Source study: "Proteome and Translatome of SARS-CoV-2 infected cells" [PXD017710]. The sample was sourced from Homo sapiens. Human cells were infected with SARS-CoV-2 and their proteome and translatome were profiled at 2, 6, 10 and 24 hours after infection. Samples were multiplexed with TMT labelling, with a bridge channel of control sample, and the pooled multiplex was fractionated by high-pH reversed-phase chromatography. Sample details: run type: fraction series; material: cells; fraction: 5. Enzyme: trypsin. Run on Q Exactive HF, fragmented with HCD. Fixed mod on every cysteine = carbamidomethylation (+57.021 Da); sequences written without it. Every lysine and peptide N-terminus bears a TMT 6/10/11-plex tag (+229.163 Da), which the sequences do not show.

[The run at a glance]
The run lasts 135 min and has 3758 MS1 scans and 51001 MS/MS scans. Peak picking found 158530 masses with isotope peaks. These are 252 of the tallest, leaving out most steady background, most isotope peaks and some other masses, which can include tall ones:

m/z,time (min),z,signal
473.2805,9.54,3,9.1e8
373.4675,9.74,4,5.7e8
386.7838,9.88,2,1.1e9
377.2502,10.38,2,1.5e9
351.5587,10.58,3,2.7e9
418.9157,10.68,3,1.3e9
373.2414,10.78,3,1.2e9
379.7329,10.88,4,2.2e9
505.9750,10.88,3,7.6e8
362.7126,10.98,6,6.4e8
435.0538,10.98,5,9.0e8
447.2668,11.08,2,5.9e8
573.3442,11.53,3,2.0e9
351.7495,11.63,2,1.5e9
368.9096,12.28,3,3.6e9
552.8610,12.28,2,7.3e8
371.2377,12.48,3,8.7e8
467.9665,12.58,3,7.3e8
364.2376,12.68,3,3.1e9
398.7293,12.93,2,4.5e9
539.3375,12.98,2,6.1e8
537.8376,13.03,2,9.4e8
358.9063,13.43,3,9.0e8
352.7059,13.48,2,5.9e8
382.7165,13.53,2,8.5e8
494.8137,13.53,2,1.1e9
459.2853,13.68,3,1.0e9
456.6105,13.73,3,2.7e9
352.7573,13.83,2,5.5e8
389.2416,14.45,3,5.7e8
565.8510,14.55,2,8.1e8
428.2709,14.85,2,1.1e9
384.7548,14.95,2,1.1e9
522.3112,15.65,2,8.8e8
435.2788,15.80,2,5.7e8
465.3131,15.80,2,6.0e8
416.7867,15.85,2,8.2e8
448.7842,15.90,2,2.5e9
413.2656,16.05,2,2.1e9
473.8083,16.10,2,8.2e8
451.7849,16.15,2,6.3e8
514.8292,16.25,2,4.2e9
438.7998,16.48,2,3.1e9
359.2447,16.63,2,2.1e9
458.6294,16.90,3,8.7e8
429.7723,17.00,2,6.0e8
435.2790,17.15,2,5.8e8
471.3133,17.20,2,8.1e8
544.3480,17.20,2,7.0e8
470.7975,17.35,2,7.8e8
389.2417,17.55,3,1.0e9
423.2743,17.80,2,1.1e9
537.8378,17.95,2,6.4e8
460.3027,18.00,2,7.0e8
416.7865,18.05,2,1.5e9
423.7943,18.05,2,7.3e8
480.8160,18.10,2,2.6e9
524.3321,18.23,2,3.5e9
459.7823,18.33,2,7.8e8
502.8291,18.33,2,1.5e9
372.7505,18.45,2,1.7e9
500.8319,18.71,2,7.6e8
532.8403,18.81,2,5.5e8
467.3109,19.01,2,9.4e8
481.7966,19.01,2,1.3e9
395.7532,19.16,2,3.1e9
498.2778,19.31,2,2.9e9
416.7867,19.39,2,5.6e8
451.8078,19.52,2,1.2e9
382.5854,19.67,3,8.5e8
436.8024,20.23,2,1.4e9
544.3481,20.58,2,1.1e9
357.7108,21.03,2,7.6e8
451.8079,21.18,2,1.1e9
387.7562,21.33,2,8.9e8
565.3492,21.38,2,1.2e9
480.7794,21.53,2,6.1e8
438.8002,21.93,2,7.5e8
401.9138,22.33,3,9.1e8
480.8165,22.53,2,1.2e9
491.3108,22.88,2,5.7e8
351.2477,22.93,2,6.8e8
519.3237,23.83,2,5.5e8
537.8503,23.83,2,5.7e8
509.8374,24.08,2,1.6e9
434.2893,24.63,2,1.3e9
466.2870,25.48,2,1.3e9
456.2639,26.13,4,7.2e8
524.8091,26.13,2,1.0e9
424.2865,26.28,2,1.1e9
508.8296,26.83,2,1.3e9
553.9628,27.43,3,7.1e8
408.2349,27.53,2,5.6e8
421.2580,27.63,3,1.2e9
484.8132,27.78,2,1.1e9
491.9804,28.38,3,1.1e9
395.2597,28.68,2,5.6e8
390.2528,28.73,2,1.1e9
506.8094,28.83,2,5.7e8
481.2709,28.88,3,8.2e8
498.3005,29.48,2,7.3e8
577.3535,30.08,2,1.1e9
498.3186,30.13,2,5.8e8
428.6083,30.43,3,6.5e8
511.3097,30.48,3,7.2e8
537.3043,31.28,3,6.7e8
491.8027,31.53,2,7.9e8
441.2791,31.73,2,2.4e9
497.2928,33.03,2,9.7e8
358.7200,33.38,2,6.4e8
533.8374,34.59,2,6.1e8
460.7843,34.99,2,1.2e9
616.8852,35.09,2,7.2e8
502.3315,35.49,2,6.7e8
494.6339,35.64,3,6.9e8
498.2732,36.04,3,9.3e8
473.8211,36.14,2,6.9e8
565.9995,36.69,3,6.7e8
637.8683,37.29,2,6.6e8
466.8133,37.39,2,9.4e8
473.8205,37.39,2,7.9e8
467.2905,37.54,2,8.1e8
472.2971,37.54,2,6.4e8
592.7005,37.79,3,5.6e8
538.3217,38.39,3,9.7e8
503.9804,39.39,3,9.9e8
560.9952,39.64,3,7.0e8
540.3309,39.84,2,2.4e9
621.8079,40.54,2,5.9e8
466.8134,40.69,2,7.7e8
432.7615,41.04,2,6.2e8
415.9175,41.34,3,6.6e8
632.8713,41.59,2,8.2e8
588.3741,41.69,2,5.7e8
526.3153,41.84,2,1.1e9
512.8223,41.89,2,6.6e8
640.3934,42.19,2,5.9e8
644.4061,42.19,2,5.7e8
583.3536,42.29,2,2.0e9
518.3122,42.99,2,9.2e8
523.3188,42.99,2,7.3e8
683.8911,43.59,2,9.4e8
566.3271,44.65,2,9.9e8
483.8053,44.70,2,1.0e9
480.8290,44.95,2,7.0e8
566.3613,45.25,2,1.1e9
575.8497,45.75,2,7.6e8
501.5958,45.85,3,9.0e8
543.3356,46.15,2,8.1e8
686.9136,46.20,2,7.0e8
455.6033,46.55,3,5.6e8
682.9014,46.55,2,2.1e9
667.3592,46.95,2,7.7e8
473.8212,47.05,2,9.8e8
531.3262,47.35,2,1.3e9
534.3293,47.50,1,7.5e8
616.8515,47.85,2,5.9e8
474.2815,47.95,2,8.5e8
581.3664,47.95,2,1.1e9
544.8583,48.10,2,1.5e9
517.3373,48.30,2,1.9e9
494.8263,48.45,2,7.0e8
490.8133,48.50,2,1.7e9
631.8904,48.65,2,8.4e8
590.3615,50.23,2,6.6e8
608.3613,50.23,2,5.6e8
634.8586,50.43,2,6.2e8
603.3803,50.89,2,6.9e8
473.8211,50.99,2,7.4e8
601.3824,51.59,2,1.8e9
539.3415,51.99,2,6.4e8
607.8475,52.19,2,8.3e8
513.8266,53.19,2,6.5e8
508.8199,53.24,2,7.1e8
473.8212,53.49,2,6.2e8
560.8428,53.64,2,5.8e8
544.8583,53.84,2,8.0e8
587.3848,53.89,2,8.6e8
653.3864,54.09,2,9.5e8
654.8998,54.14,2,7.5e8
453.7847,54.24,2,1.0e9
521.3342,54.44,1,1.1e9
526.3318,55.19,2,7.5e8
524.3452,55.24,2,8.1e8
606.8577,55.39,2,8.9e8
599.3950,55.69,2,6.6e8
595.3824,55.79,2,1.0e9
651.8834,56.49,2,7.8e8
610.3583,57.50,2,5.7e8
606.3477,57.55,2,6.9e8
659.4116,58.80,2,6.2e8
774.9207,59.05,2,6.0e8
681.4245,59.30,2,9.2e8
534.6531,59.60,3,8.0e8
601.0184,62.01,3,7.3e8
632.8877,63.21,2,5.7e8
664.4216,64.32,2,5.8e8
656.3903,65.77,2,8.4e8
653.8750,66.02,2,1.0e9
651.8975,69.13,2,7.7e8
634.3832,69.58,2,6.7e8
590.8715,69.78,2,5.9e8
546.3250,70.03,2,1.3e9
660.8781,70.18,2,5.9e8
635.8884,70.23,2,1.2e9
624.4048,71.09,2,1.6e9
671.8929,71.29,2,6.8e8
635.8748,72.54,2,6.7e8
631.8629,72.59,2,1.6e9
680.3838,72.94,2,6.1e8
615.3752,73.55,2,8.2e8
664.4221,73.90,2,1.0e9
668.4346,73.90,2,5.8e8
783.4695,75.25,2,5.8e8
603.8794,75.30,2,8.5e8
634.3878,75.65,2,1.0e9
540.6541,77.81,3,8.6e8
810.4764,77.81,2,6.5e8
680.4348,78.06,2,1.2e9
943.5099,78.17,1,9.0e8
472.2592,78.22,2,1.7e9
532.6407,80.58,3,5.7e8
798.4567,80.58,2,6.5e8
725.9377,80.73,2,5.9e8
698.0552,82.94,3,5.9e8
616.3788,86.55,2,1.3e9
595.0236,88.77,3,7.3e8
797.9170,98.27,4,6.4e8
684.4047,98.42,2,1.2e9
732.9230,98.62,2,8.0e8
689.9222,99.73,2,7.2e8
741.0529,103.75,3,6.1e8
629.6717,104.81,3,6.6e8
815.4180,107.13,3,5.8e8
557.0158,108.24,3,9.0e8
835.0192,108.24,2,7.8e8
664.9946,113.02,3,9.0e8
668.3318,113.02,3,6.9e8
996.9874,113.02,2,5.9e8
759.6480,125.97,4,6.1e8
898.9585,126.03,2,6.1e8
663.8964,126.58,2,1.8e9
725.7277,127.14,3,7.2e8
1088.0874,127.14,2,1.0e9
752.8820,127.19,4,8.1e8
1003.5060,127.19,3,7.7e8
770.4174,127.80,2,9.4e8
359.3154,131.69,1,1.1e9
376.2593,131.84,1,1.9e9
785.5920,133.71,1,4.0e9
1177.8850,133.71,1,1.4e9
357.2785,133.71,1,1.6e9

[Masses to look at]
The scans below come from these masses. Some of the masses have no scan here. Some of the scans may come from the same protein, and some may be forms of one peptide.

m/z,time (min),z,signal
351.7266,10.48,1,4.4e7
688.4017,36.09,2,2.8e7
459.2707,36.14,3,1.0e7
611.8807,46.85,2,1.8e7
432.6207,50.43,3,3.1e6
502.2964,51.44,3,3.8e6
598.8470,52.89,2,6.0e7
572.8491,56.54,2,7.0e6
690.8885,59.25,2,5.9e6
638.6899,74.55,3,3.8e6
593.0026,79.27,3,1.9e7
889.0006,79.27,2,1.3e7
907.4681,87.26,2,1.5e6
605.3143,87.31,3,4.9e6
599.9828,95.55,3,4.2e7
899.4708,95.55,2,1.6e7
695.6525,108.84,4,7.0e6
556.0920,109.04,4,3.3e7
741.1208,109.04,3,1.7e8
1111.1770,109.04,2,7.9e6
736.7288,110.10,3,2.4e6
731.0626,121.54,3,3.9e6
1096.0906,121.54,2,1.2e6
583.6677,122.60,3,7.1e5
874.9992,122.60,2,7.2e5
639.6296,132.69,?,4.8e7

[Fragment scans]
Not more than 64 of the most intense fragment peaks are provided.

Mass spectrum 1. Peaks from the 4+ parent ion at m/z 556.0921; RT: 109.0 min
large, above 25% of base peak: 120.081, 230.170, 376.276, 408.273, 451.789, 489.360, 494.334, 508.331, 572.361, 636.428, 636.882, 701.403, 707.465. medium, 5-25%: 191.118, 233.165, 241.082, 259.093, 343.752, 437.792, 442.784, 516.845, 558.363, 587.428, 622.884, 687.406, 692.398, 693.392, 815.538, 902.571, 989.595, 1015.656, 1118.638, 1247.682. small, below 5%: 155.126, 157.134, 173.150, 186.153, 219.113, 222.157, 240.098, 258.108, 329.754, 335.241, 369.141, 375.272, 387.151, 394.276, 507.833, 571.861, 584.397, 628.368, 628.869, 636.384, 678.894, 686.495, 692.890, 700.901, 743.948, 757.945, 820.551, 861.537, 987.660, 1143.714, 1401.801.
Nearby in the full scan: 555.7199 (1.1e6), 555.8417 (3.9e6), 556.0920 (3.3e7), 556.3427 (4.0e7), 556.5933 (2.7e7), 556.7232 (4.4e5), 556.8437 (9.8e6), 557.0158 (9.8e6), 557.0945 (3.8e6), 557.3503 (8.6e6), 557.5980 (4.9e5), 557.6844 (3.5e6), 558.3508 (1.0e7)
Best match: KVESLQEEIAFLK
Conf.: firm
From: Vimentin (VIM, P08670)
What each peak is: y1 376.276 | y2 489.360 | y3 636.428 | y4 707.465 | y5 820.551 | b1 587.428 | b2 686.495 | b2^2 343.752 | b3 815.538 | b3^2 408.273 | b4 902.571 | b4^2 451.789 | b5 1015.656 | b5^2 508.331 | b6 1143.714 | b6^2 572.361 | b7^2 636.882 | b8 1401.801 | b8^2 701.403 | b9^2 757.945 | b2-NH3^2 335.241 | b4-H2O^2 442.784 | b7-NH3^2 628.368 | b8-H2O^2 692.398 | b8-NH3^2 692.890 | a5 987.660 | AF-CO internal 191.118 | AF internal 219.113 | QE-H2O internal 240.098 | EE-H2O internal 241.082 | QE internal 258.108 | EE internal 259.093 | QEE-H2O internal 369.141 | QEE internal 387.151 | Imm-F 120.081 | cleaved tag 230.170 | b7-NH3^2 iso1 628.869 | b8-NH3^2 iso1 693.392

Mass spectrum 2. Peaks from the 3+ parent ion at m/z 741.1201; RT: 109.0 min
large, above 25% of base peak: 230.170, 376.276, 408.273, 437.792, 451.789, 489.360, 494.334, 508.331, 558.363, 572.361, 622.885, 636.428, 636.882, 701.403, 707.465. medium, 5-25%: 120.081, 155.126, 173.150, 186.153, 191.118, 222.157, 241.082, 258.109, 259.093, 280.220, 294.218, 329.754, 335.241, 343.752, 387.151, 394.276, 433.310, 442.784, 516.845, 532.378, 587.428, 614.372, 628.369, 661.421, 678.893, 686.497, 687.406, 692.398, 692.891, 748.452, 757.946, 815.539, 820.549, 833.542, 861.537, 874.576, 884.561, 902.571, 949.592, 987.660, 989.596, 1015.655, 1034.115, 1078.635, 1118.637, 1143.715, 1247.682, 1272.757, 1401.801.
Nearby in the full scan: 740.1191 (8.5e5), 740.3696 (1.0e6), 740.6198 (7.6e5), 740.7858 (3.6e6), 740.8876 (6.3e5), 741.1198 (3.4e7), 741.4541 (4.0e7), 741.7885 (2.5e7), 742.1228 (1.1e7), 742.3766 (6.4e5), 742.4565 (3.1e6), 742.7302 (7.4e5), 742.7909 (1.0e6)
The same neutral mass as scan 1, at another charge and at about the same time. Recurring here: that scan's b8, b8^2, b9^2, y1, y2, y3, y4 and y5.
Best match: KVESLQEEIAFLK
Conf.: firm
From: Vimentin (VIM, P08670)
What each peak is: y1 376.276 | y2 489.360 | y3 636.428 | y4 707.465 | y5 820.549 | y6 949.592 | y7 1078.635 | b1 587.428 | b1^2 294.218 | b2 686.497 | b2^2 343.752 | b3 815.539 | b3^2 408.273 | b4 902.571 | b4^2 451.789 | b5 1015.655 | b5^2 508.331 | b6 1143.715 | b6^2 572.361 | b7 1272.757 | b7^2 636.882 | b8 1401.801 | b8^2 701.403 | b9^2 757.946 | b2-NH3^2 335.241 | b4-H2O 884.561 | b4-H2O^2 442.784 | b7-NH3^2 628.369 | b8-H2O^2 692.398 | b8-NH3^2 692.891 | a4 874.576 | a5 987.660 | EE-H2O internal 241.082 | QE internal 258.109 | EE internal 259.093 | QEE internal 387.151 | Imm-F 120.081 | cleaved tag 230.170

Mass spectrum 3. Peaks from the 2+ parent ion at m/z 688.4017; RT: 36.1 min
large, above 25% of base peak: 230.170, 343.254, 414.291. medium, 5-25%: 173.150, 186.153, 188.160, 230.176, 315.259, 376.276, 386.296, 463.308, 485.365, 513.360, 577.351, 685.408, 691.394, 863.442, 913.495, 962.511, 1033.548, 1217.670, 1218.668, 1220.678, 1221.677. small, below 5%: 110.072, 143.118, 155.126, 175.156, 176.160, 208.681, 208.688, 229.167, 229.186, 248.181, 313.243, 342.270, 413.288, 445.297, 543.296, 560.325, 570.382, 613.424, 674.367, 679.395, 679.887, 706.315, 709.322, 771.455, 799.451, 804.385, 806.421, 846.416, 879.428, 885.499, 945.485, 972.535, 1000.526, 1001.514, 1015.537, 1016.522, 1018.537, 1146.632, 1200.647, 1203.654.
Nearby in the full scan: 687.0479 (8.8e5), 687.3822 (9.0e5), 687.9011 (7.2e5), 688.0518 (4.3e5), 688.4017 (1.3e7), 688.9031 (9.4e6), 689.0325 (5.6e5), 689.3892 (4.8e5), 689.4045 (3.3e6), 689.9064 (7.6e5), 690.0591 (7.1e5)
Best match: LAVGDNNSK
Conf.: firm
From: Ras GTPase-activating-like protein IQGAP1 (IQGAP1, P46940)
What each peak is: y1 376.276 | y2 463.308 | y3 577.351 | y4 691.394 | y5 806.421 | y6 863.442 | y7 962.511 | y8 1033.548 | b1 343.254 | b2 414.291 | b3 513.360 | b4 570.382 | b5 685.408 | b6 799.451 | b7 913.495 | b8 1000.526 | y2-H2O 445.297 | y3-NH3 560.325 | y4-NH3 674.367 | y6-NH3 846.416 | y7-NH3 945.485 | y8-H2O 1015.537 | y8-NH3 1016.522 | a1 315.259 | a2 386.296 | a3 485.365 | a6 771.455 | a7 885.499 | a8 972.535 | p-H2O^2 679.395 | p-NH3^2 679.887 | cleaved tag 230.170

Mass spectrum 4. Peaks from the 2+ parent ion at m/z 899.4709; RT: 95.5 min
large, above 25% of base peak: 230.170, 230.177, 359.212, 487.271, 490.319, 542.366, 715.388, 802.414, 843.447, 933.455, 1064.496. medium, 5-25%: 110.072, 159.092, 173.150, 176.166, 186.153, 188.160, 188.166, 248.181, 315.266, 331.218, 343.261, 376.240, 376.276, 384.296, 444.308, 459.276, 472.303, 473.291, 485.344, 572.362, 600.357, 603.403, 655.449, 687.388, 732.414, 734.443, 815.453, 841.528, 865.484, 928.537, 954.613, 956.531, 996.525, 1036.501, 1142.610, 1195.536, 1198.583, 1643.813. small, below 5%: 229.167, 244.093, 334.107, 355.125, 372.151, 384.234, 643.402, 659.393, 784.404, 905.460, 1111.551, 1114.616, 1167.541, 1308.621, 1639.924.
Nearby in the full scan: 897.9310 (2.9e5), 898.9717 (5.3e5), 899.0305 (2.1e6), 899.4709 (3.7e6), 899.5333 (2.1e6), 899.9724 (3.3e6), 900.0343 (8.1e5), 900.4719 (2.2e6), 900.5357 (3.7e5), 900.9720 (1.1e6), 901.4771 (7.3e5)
Best match: EQLSDMMMINK
Conf.: firm
From: Ras GTPase-activating-like protein IQGAP1 (IQGAP1, P46940)
What each peak is: y1 376.276 | y2 490.319 | y3 603.403 | y4 734.443 | y5 865.484 | y6 996.525 | y7 1111.551 | y8 1198.583 | b1 359.212 | b2 487.271 | b3 600.357 | b4 687.388 | b5 802.414 | b6 933.455 | b7 1064.496 | b8 1195.536 | b9 1308.621 | y2-NH3 473.291 | b5-H2O 784.404 | a1 331.218 | a2 459.276 | a3 572.362 | a4 659.393 | a6 905.460 | a7 1036.501 | a8 1167.541 | SDM internal 334.107 | cleaved tag 230.170

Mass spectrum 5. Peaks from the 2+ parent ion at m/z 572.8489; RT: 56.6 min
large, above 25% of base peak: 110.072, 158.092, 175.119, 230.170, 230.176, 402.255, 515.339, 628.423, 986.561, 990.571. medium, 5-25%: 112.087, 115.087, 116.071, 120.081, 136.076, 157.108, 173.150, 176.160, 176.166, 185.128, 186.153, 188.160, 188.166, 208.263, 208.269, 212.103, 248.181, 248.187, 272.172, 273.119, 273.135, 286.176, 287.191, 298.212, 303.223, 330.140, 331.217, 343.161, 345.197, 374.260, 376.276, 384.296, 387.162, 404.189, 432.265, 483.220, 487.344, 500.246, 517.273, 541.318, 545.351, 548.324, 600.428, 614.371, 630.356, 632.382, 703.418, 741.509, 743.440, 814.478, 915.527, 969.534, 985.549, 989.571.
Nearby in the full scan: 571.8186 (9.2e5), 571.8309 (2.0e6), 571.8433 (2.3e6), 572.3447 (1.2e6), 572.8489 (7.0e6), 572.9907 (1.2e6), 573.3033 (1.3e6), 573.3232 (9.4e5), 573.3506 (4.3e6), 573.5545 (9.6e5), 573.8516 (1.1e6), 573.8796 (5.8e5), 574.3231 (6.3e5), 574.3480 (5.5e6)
Best match: TALILGGDR
Conf.: firm
From: ATP-dependent RNA helicase DDX54 (DDX54, Q8TDD1)
What each peak is: y1 175.119 | y4 404.189 | y5 517.273 | y6 630.356 | y7 743.440 | y8 814.478 | b1 331.217 | b2 402.255 | b3 515.339 | b4 628.423 | b5 741.509 | y1-H2O 157.108 | y1-NH3 158.092 | y2-NH3 273.119 | y3-NH3 330.140 | y4-NH3 387.162 | y5-NH3 500.246 | a1 303.223 | a2 374.260 | a3 487.344 | a4 600.428 | AL internal 185.128 | ALI internal 298.212 | LGGD internal 343.161 | Imm-R-NH3 112.087 | cleaved tag 230.170

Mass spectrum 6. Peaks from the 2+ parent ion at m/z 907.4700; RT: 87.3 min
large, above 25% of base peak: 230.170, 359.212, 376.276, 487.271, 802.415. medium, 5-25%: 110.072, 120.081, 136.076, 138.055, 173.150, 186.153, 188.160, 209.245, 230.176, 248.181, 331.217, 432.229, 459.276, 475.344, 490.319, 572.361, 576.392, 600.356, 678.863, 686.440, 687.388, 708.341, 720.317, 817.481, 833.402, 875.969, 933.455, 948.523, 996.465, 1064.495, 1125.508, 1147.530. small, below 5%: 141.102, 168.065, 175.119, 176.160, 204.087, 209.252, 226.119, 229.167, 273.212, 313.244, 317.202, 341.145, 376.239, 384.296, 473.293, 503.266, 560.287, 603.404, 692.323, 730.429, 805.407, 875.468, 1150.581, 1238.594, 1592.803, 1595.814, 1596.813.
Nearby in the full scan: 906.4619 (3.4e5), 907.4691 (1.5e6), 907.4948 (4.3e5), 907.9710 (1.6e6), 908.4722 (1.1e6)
Relative to scan 4, this peptide measures about 16.00 Da heavier. Shared peaks include scan 4's b3, b4, b5, b6, b7, y1, y2 and y3.
Best match: EQLSDMMM[Oxidation]INK
Conf.: good
Could also be: EQLSDMM[Oxidation]MINK (speculative)
From: Ras GTPase-activating-like protein IQGAP1 (IQGAP1, P46940)
What each peak is (first sequence): y1 376.276 | y2 490.319 | y3 603.404 | b1 359.212 | b2 487.271 | b3 600.356 | b4 687.388 | b5 802.415 | b6 933.455 | b7 1064.495 | y2-NH3 473.293 | y4-CH4SO 686.440 | y5-CH4SO 817.481 | y6-CH4SO 948.523 | y8-CH4SO 1150.581 | b8-CH4SO 1147.530 | a1 331.217 | a2 459.276 | a3 572.361 | p-CH4SO^2 875.468 | cleaved tag 230.170

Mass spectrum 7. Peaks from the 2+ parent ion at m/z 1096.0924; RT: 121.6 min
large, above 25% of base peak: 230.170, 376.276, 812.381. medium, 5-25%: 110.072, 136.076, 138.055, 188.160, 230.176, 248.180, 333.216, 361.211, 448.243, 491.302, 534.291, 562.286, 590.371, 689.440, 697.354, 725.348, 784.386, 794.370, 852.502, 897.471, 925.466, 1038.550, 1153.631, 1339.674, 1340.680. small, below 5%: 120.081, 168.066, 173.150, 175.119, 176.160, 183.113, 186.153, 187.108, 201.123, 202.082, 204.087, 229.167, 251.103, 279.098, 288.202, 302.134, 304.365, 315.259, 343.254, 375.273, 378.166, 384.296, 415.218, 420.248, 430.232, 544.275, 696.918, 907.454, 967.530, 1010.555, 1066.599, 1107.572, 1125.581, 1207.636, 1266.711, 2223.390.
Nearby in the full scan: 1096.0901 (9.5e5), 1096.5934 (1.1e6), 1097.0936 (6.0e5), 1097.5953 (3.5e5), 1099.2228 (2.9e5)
Best match: MSNYSLLSVDYVVDK
Conf.: firm
From: Sulfotransferase 2A1 (SULT2A1, Q06520)
What each peak is: y1 376.276 | y2 491.302 | y3 590.371 | y4 689.440 | y5 852.502 | y6 967.530 | y7 1066.599 | y8 1153.631 | y9 1266.711 | b1 361.211 | b2 448.243 | b3 562.286 | b4 725.348 | b5 812.381 | b6 925.466 | b7 1038.550 | b8 1125.581 | b10 1339.674 | b2-H2O 430.232 | b3-H2O 544.275 | b5-H2O 794.370 | b6-H2O 907.454 | b8-H2O 1107.572 | a1 333.216 | a2 420.248 | a3 534.291 | a4 697.354 | a5 784.386 | a6 897.471 | a7 1010.555 | SL-H2O internal 183.113 | SV internal 187.108 | SL internal 201.123 | SN internal 202.082 | YS internal 251.103 | DY internal 279.098 | SVD internal 302.134 | VDY internal 378.166 | LSVD internal 415.218 | Imm-Y 136.076 | cleaved tag 230.170 | b10 iso1 1340.680

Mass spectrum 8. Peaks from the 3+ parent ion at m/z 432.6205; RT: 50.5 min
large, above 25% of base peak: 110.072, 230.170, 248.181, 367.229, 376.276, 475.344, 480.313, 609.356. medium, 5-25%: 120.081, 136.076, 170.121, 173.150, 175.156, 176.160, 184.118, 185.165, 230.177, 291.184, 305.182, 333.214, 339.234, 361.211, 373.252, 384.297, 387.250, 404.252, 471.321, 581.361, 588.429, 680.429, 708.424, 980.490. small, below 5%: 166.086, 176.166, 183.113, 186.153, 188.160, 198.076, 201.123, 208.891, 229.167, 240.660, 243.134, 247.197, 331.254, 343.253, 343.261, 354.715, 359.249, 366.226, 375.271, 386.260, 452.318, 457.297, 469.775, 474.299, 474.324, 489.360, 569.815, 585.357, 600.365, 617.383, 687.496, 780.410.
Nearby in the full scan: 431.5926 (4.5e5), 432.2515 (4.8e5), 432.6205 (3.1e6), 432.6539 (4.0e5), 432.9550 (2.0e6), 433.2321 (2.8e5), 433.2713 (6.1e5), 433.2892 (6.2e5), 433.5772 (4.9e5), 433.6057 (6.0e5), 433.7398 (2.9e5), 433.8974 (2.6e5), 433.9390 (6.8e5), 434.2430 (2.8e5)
Best match: HIEVIVK
Conf.: firm
From: Sorting nexin-14 (SNX14, Q9Y5W7)
What each peak is: y1 376.276 | y2 475.344 | y3 588.429 | y4 687.496 | b1 367.229 | b1^2 184.118 | b2 480.313 | b2^2 240.660 | b3 609.356 | b3^2 305.182 | b4 708.424 | b4^2 354.715 | y1-NH3 359.249 | a1 339.234 | a2 452.318 | a3 581.361 | a4 680.429 | IE internal 243.134 | Imm-H 110.072 | cleaved tag 230.170

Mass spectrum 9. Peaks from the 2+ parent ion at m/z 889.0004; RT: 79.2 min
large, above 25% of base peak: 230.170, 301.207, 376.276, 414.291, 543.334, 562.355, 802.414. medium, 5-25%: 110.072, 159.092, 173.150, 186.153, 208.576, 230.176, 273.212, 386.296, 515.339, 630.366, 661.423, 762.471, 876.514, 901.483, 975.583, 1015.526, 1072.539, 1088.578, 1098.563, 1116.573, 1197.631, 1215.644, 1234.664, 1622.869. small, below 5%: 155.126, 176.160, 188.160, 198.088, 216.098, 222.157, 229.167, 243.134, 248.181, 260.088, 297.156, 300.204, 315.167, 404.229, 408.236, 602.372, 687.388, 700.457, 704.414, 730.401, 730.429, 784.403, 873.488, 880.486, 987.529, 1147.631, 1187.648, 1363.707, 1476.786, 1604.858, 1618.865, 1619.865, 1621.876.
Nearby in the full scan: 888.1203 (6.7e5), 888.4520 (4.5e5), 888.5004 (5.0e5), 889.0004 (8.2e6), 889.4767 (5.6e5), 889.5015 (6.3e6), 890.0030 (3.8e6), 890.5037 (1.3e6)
Best match: ALESGDVNTVWK
Conf.: firm
From: Ras GTPase-activating-like protein IQGAP1 (IQGAP1, P46940)
What each peak is: y1 376.276 | y2 562.355 | y3 661.423 | y4 762.471 | y5 876.514 | y6 975.583 | y8 1147.631 | y9 1234.664 | y10 1363.707 | y11 1476.786 | b1 301.207 | b2 414.291 | b3 543.334 | b4 630.366 | b5 687.388 | b6 802.414 | b7 901.483 | b8 1015.526 | b9 1116.573 | b10 1215.644 | b6-H2O 784.403 | b9-H2O 1098.563 | b10-H2O 1197.631 | a1 273.212 | a2 386.296 | a3 515.339 | a4 602.372 | a7 873.488 | a8 987.529 | a9 1088.578 | a10 1187.648 | p-NH3^2 880.486 | NT-H2O internal 198.088 | NT internal 216.098 | LE internal 243.134 | SGD internal 260.088 | VNT-H2O internal 297.156 | VNT internal 315.167 | Imm-W 159.092 | cleaved tag 230.170

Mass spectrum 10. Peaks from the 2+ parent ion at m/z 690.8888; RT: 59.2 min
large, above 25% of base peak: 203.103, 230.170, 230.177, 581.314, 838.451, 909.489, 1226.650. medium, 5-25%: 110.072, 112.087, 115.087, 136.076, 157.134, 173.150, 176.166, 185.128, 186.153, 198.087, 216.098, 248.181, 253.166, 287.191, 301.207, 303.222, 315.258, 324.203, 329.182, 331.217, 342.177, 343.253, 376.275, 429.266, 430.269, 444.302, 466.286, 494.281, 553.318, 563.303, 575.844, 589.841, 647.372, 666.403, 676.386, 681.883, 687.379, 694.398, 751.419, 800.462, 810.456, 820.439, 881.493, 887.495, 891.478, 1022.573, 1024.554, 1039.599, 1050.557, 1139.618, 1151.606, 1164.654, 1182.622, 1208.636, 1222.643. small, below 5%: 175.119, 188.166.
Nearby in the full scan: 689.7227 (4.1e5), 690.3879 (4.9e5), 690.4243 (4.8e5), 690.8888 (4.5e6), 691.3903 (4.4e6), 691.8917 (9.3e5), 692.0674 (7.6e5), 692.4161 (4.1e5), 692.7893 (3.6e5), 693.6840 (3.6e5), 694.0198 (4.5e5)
Best match: TYSLGSALRPS
Conf.: firm
From: Vimentin (VIM, P08670)
What each peak is: y2 203.103 | y7 687.379 | y8 800.462 | y9 887.495 | y10 1050.557 | b1 331.217 | b2 494.281 | b3 581.314 | b4 694.398 | b5 751.419 | b6 838.451 | b7 909.489 | b8 1022.573 | b9^2 589.841 | y3-NH3 342.177 | b3-H2O 563.303 | b4-H2O 676.386 | b6-H2O 820.439 | b7-H2O 891.478 | a1 303.222 | a2 466.286 | a3 553.318 | a4 666.403 | a6 810.456 | a7 881.493 | p-H2O^2 681.883 | AL-CO internal 157.134 | AL internal 185.128 | GSA-H2O internal 198.087 | GSA internal 216.098 | LGSA internal 329.182 | Imm-R-NH3 112.087 | Imm-Y 136.076 | cleaved tag 230.170

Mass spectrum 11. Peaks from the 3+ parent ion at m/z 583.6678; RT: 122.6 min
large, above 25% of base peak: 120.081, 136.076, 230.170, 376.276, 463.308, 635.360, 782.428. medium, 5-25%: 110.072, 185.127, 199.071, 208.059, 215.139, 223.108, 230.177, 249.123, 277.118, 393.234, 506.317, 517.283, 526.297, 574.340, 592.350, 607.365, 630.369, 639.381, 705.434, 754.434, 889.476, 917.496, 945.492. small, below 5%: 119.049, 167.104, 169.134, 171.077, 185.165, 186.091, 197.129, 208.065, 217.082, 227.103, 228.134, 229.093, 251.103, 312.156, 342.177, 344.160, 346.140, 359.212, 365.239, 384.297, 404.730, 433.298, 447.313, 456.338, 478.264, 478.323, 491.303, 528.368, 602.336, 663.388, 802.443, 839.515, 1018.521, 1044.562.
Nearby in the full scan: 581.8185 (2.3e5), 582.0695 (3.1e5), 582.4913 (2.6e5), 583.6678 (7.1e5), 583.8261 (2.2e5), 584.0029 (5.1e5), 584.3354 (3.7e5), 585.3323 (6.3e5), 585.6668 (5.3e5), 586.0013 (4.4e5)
Best match: YLEFYVLESK
Conf.: firm
From: Sorting nexin-14 (SNX14, Q9Y5W7)
What each peak is: y1 376.276 | y2 463.308 | y3 592.350 | y4 705.434 | b1 393.234 | b2 506.317 | b3 635.360 | b4 782.428 | b5 945.492 | b6 1044.562 | y3-H2O 574.340 | a1 365.239 | a2 478.323 | a3 607.365 | a4 754.434 | a5 917.496 | ES-H2O internal 199.071 | ES internal 217.082 | EF-CO internal 249.123 | EF internal 277.118 | Imm-F 120.081 | Imm-Y 136.076 | cleaved tag 230.170

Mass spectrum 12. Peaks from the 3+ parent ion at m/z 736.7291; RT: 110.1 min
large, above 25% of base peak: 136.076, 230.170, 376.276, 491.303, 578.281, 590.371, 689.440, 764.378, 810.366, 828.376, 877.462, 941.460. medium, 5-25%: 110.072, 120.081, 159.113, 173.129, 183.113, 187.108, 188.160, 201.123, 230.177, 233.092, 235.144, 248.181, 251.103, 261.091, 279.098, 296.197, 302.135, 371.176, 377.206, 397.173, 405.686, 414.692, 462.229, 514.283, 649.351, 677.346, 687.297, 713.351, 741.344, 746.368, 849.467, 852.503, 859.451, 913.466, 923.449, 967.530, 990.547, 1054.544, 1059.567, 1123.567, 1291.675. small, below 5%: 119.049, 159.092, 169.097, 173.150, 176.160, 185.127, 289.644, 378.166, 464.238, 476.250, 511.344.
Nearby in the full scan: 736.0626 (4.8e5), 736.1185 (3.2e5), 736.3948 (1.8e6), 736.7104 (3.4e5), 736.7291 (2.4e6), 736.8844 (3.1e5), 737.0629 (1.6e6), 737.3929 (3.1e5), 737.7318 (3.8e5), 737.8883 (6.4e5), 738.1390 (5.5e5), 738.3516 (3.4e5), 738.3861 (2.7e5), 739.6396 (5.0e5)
Best match: M[Oxidation]SNYSLLSVDYVVDK via the M+1 peak
Conf.: firm
From: Sulfotransferase 2A1 (SULT2A1, Q06520)
What each peak is: y1 376.276 | y2 491.303 | y3 590.371 | y4 689.440 | y5 852.503 | y6 967.530 | b1 377.206 | b2 464.238 | b3 578.281 | b4 741.344 | b5 828.376 | b6 941.460 | b7 1054.544 | b3-CH4SO 514.283 | b4-CH4SO 677.346 | b5-CH4SO 764.378 | b5-H2O 810.366 | b6-CH4SO 877.462 | b6-H2O 923.449 | b7-CH4SO 990.547 | b8-H2O 1123.567 | b10-CH4SO 1291.675 | a4 713.351 | a6 913.466 | SV-CO internal 159.113 | SV-H2O internal 169.097 | SL-CO internal 173.129 | SL-H2O internal 183.113 | SV internal 187.108 | SL internal 201.123 | YS-H2O internal 233.092 | YS internal 251.103 | DY internal 279.098 | SVD internal 302.135 | VDY internal 378.166 | Imm-Y 136.076 | cleaved tag 230.170

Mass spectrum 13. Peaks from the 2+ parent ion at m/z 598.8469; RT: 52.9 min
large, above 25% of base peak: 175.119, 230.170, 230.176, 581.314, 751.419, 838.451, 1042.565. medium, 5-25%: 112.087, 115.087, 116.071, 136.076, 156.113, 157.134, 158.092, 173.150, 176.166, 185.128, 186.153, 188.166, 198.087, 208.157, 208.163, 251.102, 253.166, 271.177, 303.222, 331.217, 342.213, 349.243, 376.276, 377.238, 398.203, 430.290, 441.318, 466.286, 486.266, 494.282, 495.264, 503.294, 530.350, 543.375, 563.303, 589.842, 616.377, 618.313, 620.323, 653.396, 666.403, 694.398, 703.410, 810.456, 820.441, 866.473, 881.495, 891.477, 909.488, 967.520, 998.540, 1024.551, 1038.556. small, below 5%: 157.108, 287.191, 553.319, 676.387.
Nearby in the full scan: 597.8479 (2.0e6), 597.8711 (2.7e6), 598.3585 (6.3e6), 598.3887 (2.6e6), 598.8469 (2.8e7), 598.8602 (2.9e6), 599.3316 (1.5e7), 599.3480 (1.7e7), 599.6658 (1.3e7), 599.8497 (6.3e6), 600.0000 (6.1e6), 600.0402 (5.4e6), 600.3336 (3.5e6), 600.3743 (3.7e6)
Compared with scan 10, this peptide measures about 184.08 Da lighter. The peaks in common include scan 10's b1, b2, b3, b4, b5, b6 and b7. Moved by the same mass: that scan's y7 to 503.294 (y5 here), y8 to 616.377 (y6 here), y9 to 703.410 (y7 here), y10 to 866.473 (y8 here).
Best match: TYSLGSALR
Conf.: firm
From: Vimentin (VIM, P08670)
What each peak is: y1 175.119 | y5 503.294 | y6 616.377 | y7 703.410 | y8 866.473 | b1 331.217 | b2 494.282 | b3 581.314 | b4 694.398 | b5 751.419 | b6 838.451 | b7 909.488 | y1-H2O 157.108 | y1-NH3 158.092 | y2-NH3 271.177 | y3-NH3 342.213 | y5-NH3 486.266 | b3-H2O 563.303 | b4-H2O 676.387 | b6-H2O 820.441 | b7-H2O 891.477 | a1 303.222 | a2 466.286 | a3 553.319 | a4 666.403 | a6 810.456 | a7 881.495 | p-H2O^2 589.842 | AL-CO internal 157.134 | AL internal 185.128 | YS internal 251.102 | Imm-R-NH3 112.087 | Imm-Y 136.076 | cleaved tag 230.170

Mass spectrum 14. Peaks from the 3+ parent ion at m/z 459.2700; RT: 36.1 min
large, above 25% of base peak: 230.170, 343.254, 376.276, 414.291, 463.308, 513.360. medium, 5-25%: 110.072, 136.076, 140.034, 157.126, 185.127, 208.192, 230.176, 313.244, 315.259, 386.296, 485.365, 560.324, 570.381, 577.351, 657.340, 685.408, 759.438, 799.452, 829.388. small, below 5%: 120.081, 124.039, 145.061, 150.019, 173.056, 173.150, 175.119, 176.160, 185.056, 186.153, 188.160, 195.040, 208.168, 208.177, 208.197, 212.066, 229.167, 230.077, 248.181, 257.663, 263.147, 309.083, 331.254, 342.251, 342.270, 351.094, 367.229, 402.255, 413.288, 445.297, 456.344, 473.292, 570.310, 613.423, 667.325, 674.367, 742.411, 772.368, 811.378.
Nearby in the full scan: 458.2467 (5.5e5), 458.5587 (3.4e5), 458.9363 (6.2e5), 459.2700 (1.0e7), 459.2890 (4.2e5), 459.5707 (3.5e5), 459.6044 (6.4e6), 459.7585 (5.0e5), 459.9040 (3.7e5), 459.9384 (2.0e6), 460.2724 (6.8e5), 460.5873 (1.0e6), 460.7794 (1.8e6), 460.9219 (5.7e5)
Same neutral mass as scan 3, at another charge and at about the same time. Recurring here: scan 3's b2, b3, b4, b5, b6, y1, y2 and y3.
Best match: LAVGDNNSK
Conf.: firm
From: Ras GTPase-activating-like protein IQGAP1 (IQGAP1, P46940)
What each peak is: y1 376.276 | y2 463.308 | y3 577.351 | b1 343.254 | b2 414.291 | b3 513.360 | b4 570.381 | b5 685.408 | b6 799.452 | y2-H2O 445.297 | y3-NH3 560.324 | y4-NH3 674.367 | a1 315.259 | a2 386.296 | a3 485.365 | GD-CO internal 145.061 | GD internal 173.056 | DN internal 230.077 | cleaved tag 230.170

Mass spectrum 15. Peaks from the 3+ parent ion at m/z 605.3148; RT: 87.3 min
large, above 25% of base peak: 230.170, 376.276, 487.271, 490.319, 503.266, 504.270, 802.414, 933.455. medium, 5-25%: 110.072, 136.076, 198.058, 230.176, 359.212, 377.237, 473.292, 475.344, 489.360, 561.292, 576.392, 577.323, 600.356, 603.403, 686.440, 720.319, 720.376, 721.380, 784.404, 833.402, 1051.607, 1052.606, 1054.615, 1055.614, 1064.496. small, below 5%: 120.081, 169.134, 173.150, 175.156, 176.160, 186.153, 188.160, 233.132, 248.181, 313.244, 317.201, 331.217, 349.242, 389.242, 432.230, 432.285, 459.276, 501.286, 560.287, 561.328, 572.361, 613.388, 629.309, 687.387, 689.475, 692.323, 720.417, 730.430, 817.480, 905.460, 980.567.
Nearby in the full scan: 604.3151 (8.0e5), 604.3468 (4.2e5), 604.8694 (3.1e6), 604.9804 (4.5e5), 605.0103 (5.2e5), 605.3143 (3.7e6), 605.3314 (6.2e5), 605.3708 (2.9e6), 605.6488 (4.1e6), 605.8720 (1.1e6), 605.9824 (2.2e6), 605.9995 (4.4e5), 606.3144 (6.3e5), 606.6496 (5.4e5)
The same neutral mass as scan 6, at another charge and at about the same time. The peaks in common include that scan's b3, b4, b5, b6, b7, y1, y2 and y3.
Best match: EQLSDMMM[Oxidation]INK
Conf.: good
Could also be: EQLSDMM[Oxidation]MINK (speculative)
From: Ras GTPase-activating-like protein IQGAP1 (IQGAP1, P46940)
What each peak is (first sequence): y1 376.276 | y2 490.319 | y3 603.403 | b1 359.212 | b2 487.271 | b3 600.356 | b4 687.387 | b5 802.414 | b6 933.455 | b7 1064.496 | y2-NH3 473.292 | y4-CH4SO 686.440 | y5-CH4SO 817.480 | b5-H2O 784.404 | a1 331.217 | a2 459.276 | a3 572.361 | a6 905.460 | cleaved tag 230.170

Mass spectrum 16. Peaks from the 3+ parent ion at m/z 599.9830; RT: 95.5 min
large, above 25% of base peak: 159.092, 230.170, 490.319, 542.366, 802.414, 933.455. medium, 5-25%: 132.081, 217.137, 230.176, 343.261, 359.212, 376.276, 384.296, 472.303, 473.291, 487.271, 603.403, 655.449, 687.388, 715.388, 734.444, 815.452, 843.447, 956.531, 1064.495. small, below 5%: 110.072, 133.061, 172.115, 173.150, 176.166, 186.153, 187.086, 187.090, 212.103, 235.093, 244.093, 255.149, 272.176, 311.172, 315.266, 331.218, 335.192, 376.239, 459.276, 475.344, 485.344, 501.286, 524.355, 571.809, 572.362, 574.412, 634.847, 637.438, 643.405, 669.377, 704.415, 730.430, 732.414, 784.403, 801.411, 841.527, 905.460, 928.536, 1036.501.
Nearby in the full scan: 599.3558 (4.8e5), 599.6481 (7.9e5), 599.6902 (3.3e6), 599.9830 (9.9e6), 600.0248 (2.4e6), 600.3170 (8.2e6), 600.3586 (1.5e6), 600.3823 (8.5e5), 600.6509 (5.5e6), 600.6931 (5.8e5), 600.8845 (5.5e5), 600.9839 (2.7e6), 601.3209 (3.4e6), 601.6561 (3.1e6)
Same neutral mass as scan 4, in a different charge state and at about the same time. Shared peaks include that scan's b4, b5, b6, b7, y1, y2, y3 and y4.
Best match: EQLSDMMMINK
Conf.: firm
From: Ras GTPase-activating-like protein IQGAP1 (IQGAP1, P46940)
What each peak is: y1 376.276 | y2 490.319 | y3 603.403 | y4 734.444 | b1 359.212 | b2 487.271 | b4 687.388 | b5 802.414 | b6 933.455 | b7 1064.495 | y2-NH3 473.291 | b4-H2O 669.377 | b5-H2O 784.403 | a1 331.218 | a2 459.276 | a3 572.362 | a6 905.460 | a7 1036.501 | cleaved tag 230.170

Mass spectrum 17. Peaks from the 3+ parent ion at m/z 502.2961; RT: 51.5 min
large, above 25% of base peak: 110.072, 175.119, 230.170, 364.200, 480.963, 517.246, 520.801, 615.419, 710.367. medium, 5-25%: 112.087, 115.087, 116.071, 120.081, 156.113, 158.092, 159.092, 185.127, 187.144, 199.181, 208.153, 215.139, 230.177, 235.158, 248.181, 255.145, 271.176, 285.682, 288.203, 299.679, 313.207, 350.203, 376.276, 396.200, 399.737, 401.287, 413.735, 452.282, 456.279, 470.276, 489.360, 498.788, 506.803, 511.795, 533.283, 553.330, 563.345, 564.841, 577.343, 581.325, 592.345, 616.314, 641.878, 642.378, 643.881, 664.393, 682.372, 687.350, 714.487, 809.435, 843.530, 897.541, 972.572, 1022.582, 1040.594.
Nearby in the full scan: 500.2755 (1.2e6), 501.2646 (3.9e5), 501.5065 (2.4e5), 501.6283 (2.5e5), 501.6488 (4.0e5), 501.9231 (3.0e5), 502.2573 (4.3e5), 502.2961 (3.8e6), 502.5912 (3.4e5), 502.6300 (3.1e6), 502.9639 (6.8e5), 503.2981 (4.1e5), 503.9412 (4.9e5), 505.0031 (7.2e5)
Best match: M[Oxidation]REEVITLIR
Conf.: firm
From: Ras GTPase-activating-like protein IQGAP1 (IQGAP1, P46940)
What each peak is: y1 175.119 | y2 288.203 | y3 401.287 | y5 615.419 | y6 714.487 | y7 843.530 | y8 972.572 | y9^2 564.841 | b4^2 396.200 | y1-NH3 158.092 | y2-NH3 271.176 | b7-CH4SO 1040.594 | p-CH4SO^3 480.963 | Imm-R-NH3 112.087 | cleaved tag 230.170

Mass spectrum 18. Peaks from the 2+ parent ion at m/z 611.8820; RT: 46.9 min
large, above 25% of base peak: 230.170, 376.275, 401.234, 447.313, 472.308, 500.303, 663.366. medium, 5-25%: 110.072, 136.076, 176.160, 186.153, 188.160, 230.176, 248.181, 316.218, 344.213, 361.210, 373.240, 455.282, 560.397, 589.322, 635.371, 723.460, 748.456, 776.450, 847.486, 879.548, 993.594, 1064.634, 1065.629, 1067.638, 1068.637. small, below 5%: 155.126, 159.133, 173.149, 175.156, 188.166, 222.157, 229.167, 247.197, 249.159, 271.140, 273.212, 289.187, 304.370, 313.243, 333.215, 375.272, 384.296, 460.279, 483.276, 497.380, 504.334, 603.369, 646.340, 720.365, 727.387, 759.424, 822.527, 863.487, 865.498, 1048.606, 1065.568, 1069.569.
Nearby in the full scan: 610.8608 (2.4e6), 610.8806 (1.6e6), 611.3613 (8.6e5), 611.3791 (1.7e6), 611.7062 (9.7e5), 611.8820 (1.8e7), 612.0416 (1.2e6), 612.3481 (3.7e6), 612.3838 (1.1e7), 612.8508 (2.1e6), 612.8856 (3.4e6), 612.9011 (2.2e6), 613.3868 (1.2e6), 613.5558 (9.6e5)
Best match: NGVYLAK
Conf.: firm
From: Ras GTPase-activating-like protein IQGAP1 (IQGAP1, P46940) (or a close relative)
What each peak is: y1 376.275 | y2 447.313 | y3 560.397 | y4 723.460 | y5 822.527 | y6 879.548 | b1 344.213 | b2 401.234 | b3 500.303 | b4 663.366 | b5 776.450 | b6 847.486 | b3-NH3 483.276 | b4-NH3 646.340 | b5-NH3 759.424 | a1 316.218 | a2 373.240 | a3 472.308 | a4 635.371 | a5 748.456 | p-NH3^2 603.369 | Imm-Y 136.076 | cleaved tag 230.170

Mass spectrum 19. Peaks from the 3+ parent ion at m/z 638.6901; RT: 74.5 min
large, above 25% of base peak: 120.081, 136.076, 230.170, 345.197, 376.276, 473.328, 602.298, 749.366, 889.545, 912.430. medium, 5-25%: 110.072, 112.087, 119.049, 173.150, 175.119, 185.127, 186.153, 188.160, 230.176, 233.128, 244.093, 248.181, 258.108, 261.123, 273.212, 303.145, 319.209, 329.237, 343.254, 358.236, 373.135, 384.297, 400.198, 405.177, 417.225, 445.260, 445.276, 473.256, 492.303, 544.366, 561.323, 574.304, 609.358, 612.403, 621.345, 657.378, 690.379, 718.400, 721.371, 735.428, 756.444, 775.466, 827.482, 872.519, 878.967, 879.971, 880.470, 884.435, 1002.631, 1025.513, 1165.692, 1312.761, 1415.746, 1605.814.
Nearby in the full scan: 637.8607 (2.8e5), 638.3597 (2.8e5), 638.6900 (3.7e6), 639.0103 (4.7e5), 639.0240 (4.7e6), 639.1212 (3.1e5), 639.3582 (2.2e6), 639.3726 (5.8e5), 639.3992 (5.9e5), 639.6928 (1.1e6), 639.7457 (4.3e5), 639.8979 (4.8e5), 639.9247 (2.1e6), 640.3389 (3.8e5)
Best match: DQEFYIPYRPK
Conf.: firm
From: ATP-dependent RNA helicase DDX54 (DDX54, Q8TDD1)
What each peak is: y1 376.276 | y2 473.328 | y5 889.545 | y5^2 445.276 | y6 1002.631 | y7 1165.692 | y8 1312.761 | b1 345.197 | b2 473.256 | b3 602.298 | b4 749.366 | b5 912.430 | b6 1025.513 | b9^2 721.371 | y3-NH3 612.403 | y4-NH3 775.466 | y5-NH3 872.519 | a2 445.260 | a3 574.304 | a5 884.435 | PY-CO internal 233.128 | QE internal 258.108 | PY internal 261.123 | QEF internal 405.177 | PYR internal 417.225 | Imm-R-NH3 112.087 | Imm-F 120.081 | Imm-Y 136.076 | cleaved tag 230.170

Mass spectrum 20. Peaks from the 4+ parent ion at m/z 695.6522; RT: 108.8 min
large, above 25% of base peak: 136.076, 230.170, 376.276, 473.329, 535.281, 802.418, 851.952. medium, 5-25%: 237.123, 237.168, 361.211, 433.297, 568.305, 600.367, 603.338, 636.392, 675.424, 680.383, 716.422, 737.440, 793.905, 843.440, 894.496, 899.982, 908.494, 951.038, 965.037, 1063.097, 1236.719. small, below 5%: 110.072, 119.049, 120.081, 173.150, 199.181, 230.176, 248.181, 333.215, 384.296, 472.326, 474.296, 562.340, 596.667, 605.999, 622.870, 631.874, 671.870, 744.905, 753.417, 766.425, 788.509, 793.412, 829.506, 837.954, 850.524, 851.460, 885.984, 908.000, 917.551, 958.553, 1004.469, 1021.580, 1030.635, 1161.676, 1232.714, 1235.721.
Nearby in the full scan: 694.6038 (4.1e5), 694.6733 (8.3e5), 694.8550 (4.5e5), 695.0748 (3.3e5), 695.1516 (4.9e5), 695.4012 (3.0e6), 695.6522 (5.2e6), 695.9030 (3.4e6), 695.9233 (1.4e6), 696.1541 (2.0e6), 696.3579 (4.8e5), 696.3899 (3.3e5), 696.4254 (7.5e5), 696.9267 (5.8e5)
Best match: VRDEFVIRDEDVIILTYPK via the M+1 peak
Conf.: firm
From: Sulfotransferase 2A1 (SULT2A1, Q06520)
What each peak is: y1 376.276 | y2 473.329 | y2^2 237.168 | y3 636.392 | y4 737.440 | y5 850.524 | b3 600.367 | b8^2 622.870 | b9^2 680.383 | b10^2 744.905 | b11^2 802.418 | b11^3 535.281 | b12^2 851.952 | b12^3 568.305 | b13^2 908.494 | b13^3 605.999 | b14^2 965.037 | b15^2 1021.580 | b9-NH3^2 671.870 | b11-H2O^2 793.412 | b11-NH3^2 793.905 | b12-NH3^2 843.440 | b13-NH3^2 899.982 | b16-H2O^2 1063.097 | Imm-F 120.081 | Imm-Y 136.076 | cleaved tag 230.170

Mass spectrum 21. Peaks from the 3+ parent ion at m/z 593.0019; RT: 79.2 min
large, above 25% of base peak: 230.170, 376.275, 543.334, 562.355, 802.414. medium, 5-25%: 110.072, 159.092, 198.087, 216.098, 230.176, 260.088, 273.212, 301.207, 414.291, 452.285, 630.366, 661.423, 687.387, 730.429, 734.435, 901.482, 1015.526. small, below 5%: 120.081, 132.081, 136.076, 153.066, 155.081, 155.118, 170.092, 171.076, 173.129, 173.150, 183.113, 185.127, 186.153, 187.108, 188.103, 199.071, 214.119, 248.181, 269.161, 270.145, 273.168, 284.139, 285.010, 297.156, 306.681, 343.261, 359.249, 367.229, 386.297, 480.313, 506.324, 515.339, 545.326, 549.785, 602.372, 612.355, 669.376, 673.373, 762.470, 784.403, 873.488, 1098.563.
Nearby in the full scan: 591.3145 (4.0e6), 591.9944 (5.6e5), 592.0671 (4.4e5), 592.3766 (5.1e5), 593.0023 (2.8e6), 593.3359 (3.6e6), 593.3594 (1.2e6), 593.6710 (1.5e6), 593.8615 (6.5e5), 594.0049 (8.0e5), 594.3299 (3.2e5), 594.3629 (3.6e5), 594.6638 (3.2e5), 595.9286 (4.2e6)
The same neutral mass as scan 9, at another charge and at about the same time. Shared peaks include that scan's b5, b6, b7, b8, y1, y2, y3 and y4.
Best match: ALESGDVNTVWK
Conf.: firm
From: Ras GTPase-activating-like protein IQGAP1 (IQGAP1, P46940)
What each peak is: y1 376.275 | y2 562.355 | y3 661.423 | y4 762.470 | b1 301.207 | b2 414.291 | b3 543.334 | b4 630.366 | b5 687.387 | b6 802.414 | b7 901.482 | b8 1015.526 | y1-NH3 359.249 | y2-NH3 545.326 | y2-NH3^2 273.168 | b4-H2O 612.355 | b5-H2O 669.376 | b6-H2O 784.403 | b9-H2O 1098.563 | a1 273.212 | a2 386.297 | a3 515.339 | a4 602.372 | a7 873.488 | NT-CO internal 188.103 | NT-H2O internal 198.087 | VN internal 214.119 | NT internal 216.098 | SGD internal 260.088 | Imm-W 159.092 | cleaved tag 230.170

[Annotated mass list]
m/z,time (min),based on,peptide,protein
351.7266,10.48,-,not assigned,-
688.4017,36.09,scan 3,LAVGDNNSK,IQGAP1
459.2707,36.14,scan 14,LAVGDNNSK,IQGAP1
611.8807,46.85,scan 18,NGVYLAK,IQGAP1 (or a close relative)
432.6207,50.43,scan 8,HIEVIVK,SNX14
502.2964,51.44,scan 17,M[Oxidation]REEVITLIR,IQGAP1
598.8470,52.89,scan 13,TYSLGSALR,VIM
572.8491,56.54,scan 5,TALILGGDR,DDX54
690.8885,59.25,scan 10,TYSLGSALRPS,VIM
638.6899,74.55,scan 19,DQEFYIPYRPK,DDX54
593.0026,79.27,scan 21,ALESGDVNTVWK,IQGAP1
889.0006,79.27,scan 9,ALESGDVNTVWK,IQGAP1
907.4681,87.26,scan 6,EQLSDMMM[Oxidation]INK (site uncertain),IQGAP1
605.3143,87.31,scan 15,EQLSDMMM[Oxidation]INK (site uncertain),IQGAP1
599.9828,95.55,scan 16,EQLSDMMMINK,IQGAP1
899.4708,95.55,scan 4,EQLSDMMMINK,IQGAP1
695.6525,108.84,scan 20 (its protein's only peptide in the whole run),VRDEFVIRDEDVIILTYPK via the M+1 peak,SULT2A1 (rests on one peptide)
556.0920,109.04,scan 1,KVESLQEEIAFLK,VIM
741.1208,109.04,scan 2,KVESLQEEIAFLK,VIM
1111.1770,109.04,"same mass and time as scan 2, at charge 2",KVESLQEEIAFLK,VIM
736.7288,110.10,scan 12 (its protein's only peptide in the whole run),M[Oxidation]SNYSLLSVDYVVDK via the M+1 peak,SULT2A1 (rests on one peptide)
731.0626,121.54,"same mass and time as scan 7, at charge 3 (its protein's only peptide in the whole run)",MSNYSLLSVDYVVDK,SULT2A1 (rests on one peptide)
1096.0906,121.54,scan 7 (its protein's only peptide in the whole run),MSNYSLLSVDYVVDK,SULT2A1 (rests on one peptide)
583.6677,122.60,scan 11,YLEFYVLESK,SNX14
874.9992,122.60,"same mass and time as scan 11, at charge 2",YLEFYVLESK,SNX14
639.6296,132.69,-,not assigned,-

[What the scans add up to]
- Scans 1, 2, 10 and 13: 3 peptides of Vimentin (VIM, P08670). These scans cover residues 37-47 and 223-235 of its 466 residues.
- Scans 3, 4, 6, 9, 14, 15, 16, 17, 18 and 21: 5 peptides of Ras GTPase-activating-like protein IQGAP1 (IQGAP1, P46940). These scans cover residues 74-80, 466-477, 676-684, 892-901 and 943-953 of its 1657 residues. 1 of the peptides could also come from a close relative.
- Scans 5 and 19: 2 peptides of ATP-dependent RNA helicase DDX54 (DDX54, Q8TDD1). These scans cover residues 197-205 and 677-687 of its 881 residues.
- Scans 7, 12 and 20: 2 peptides of Sulfotransferase 2A1 (SULT2A1, Q06520). These scans cover residues 26-44 and 228-242 of its 285 residues.
- Scans 8 and 11: 2 peptides of Sorting nexin-14 (SNX14, Q9Y5W7). These scans cover residues 201-207 and 617-626 of its 946 residues.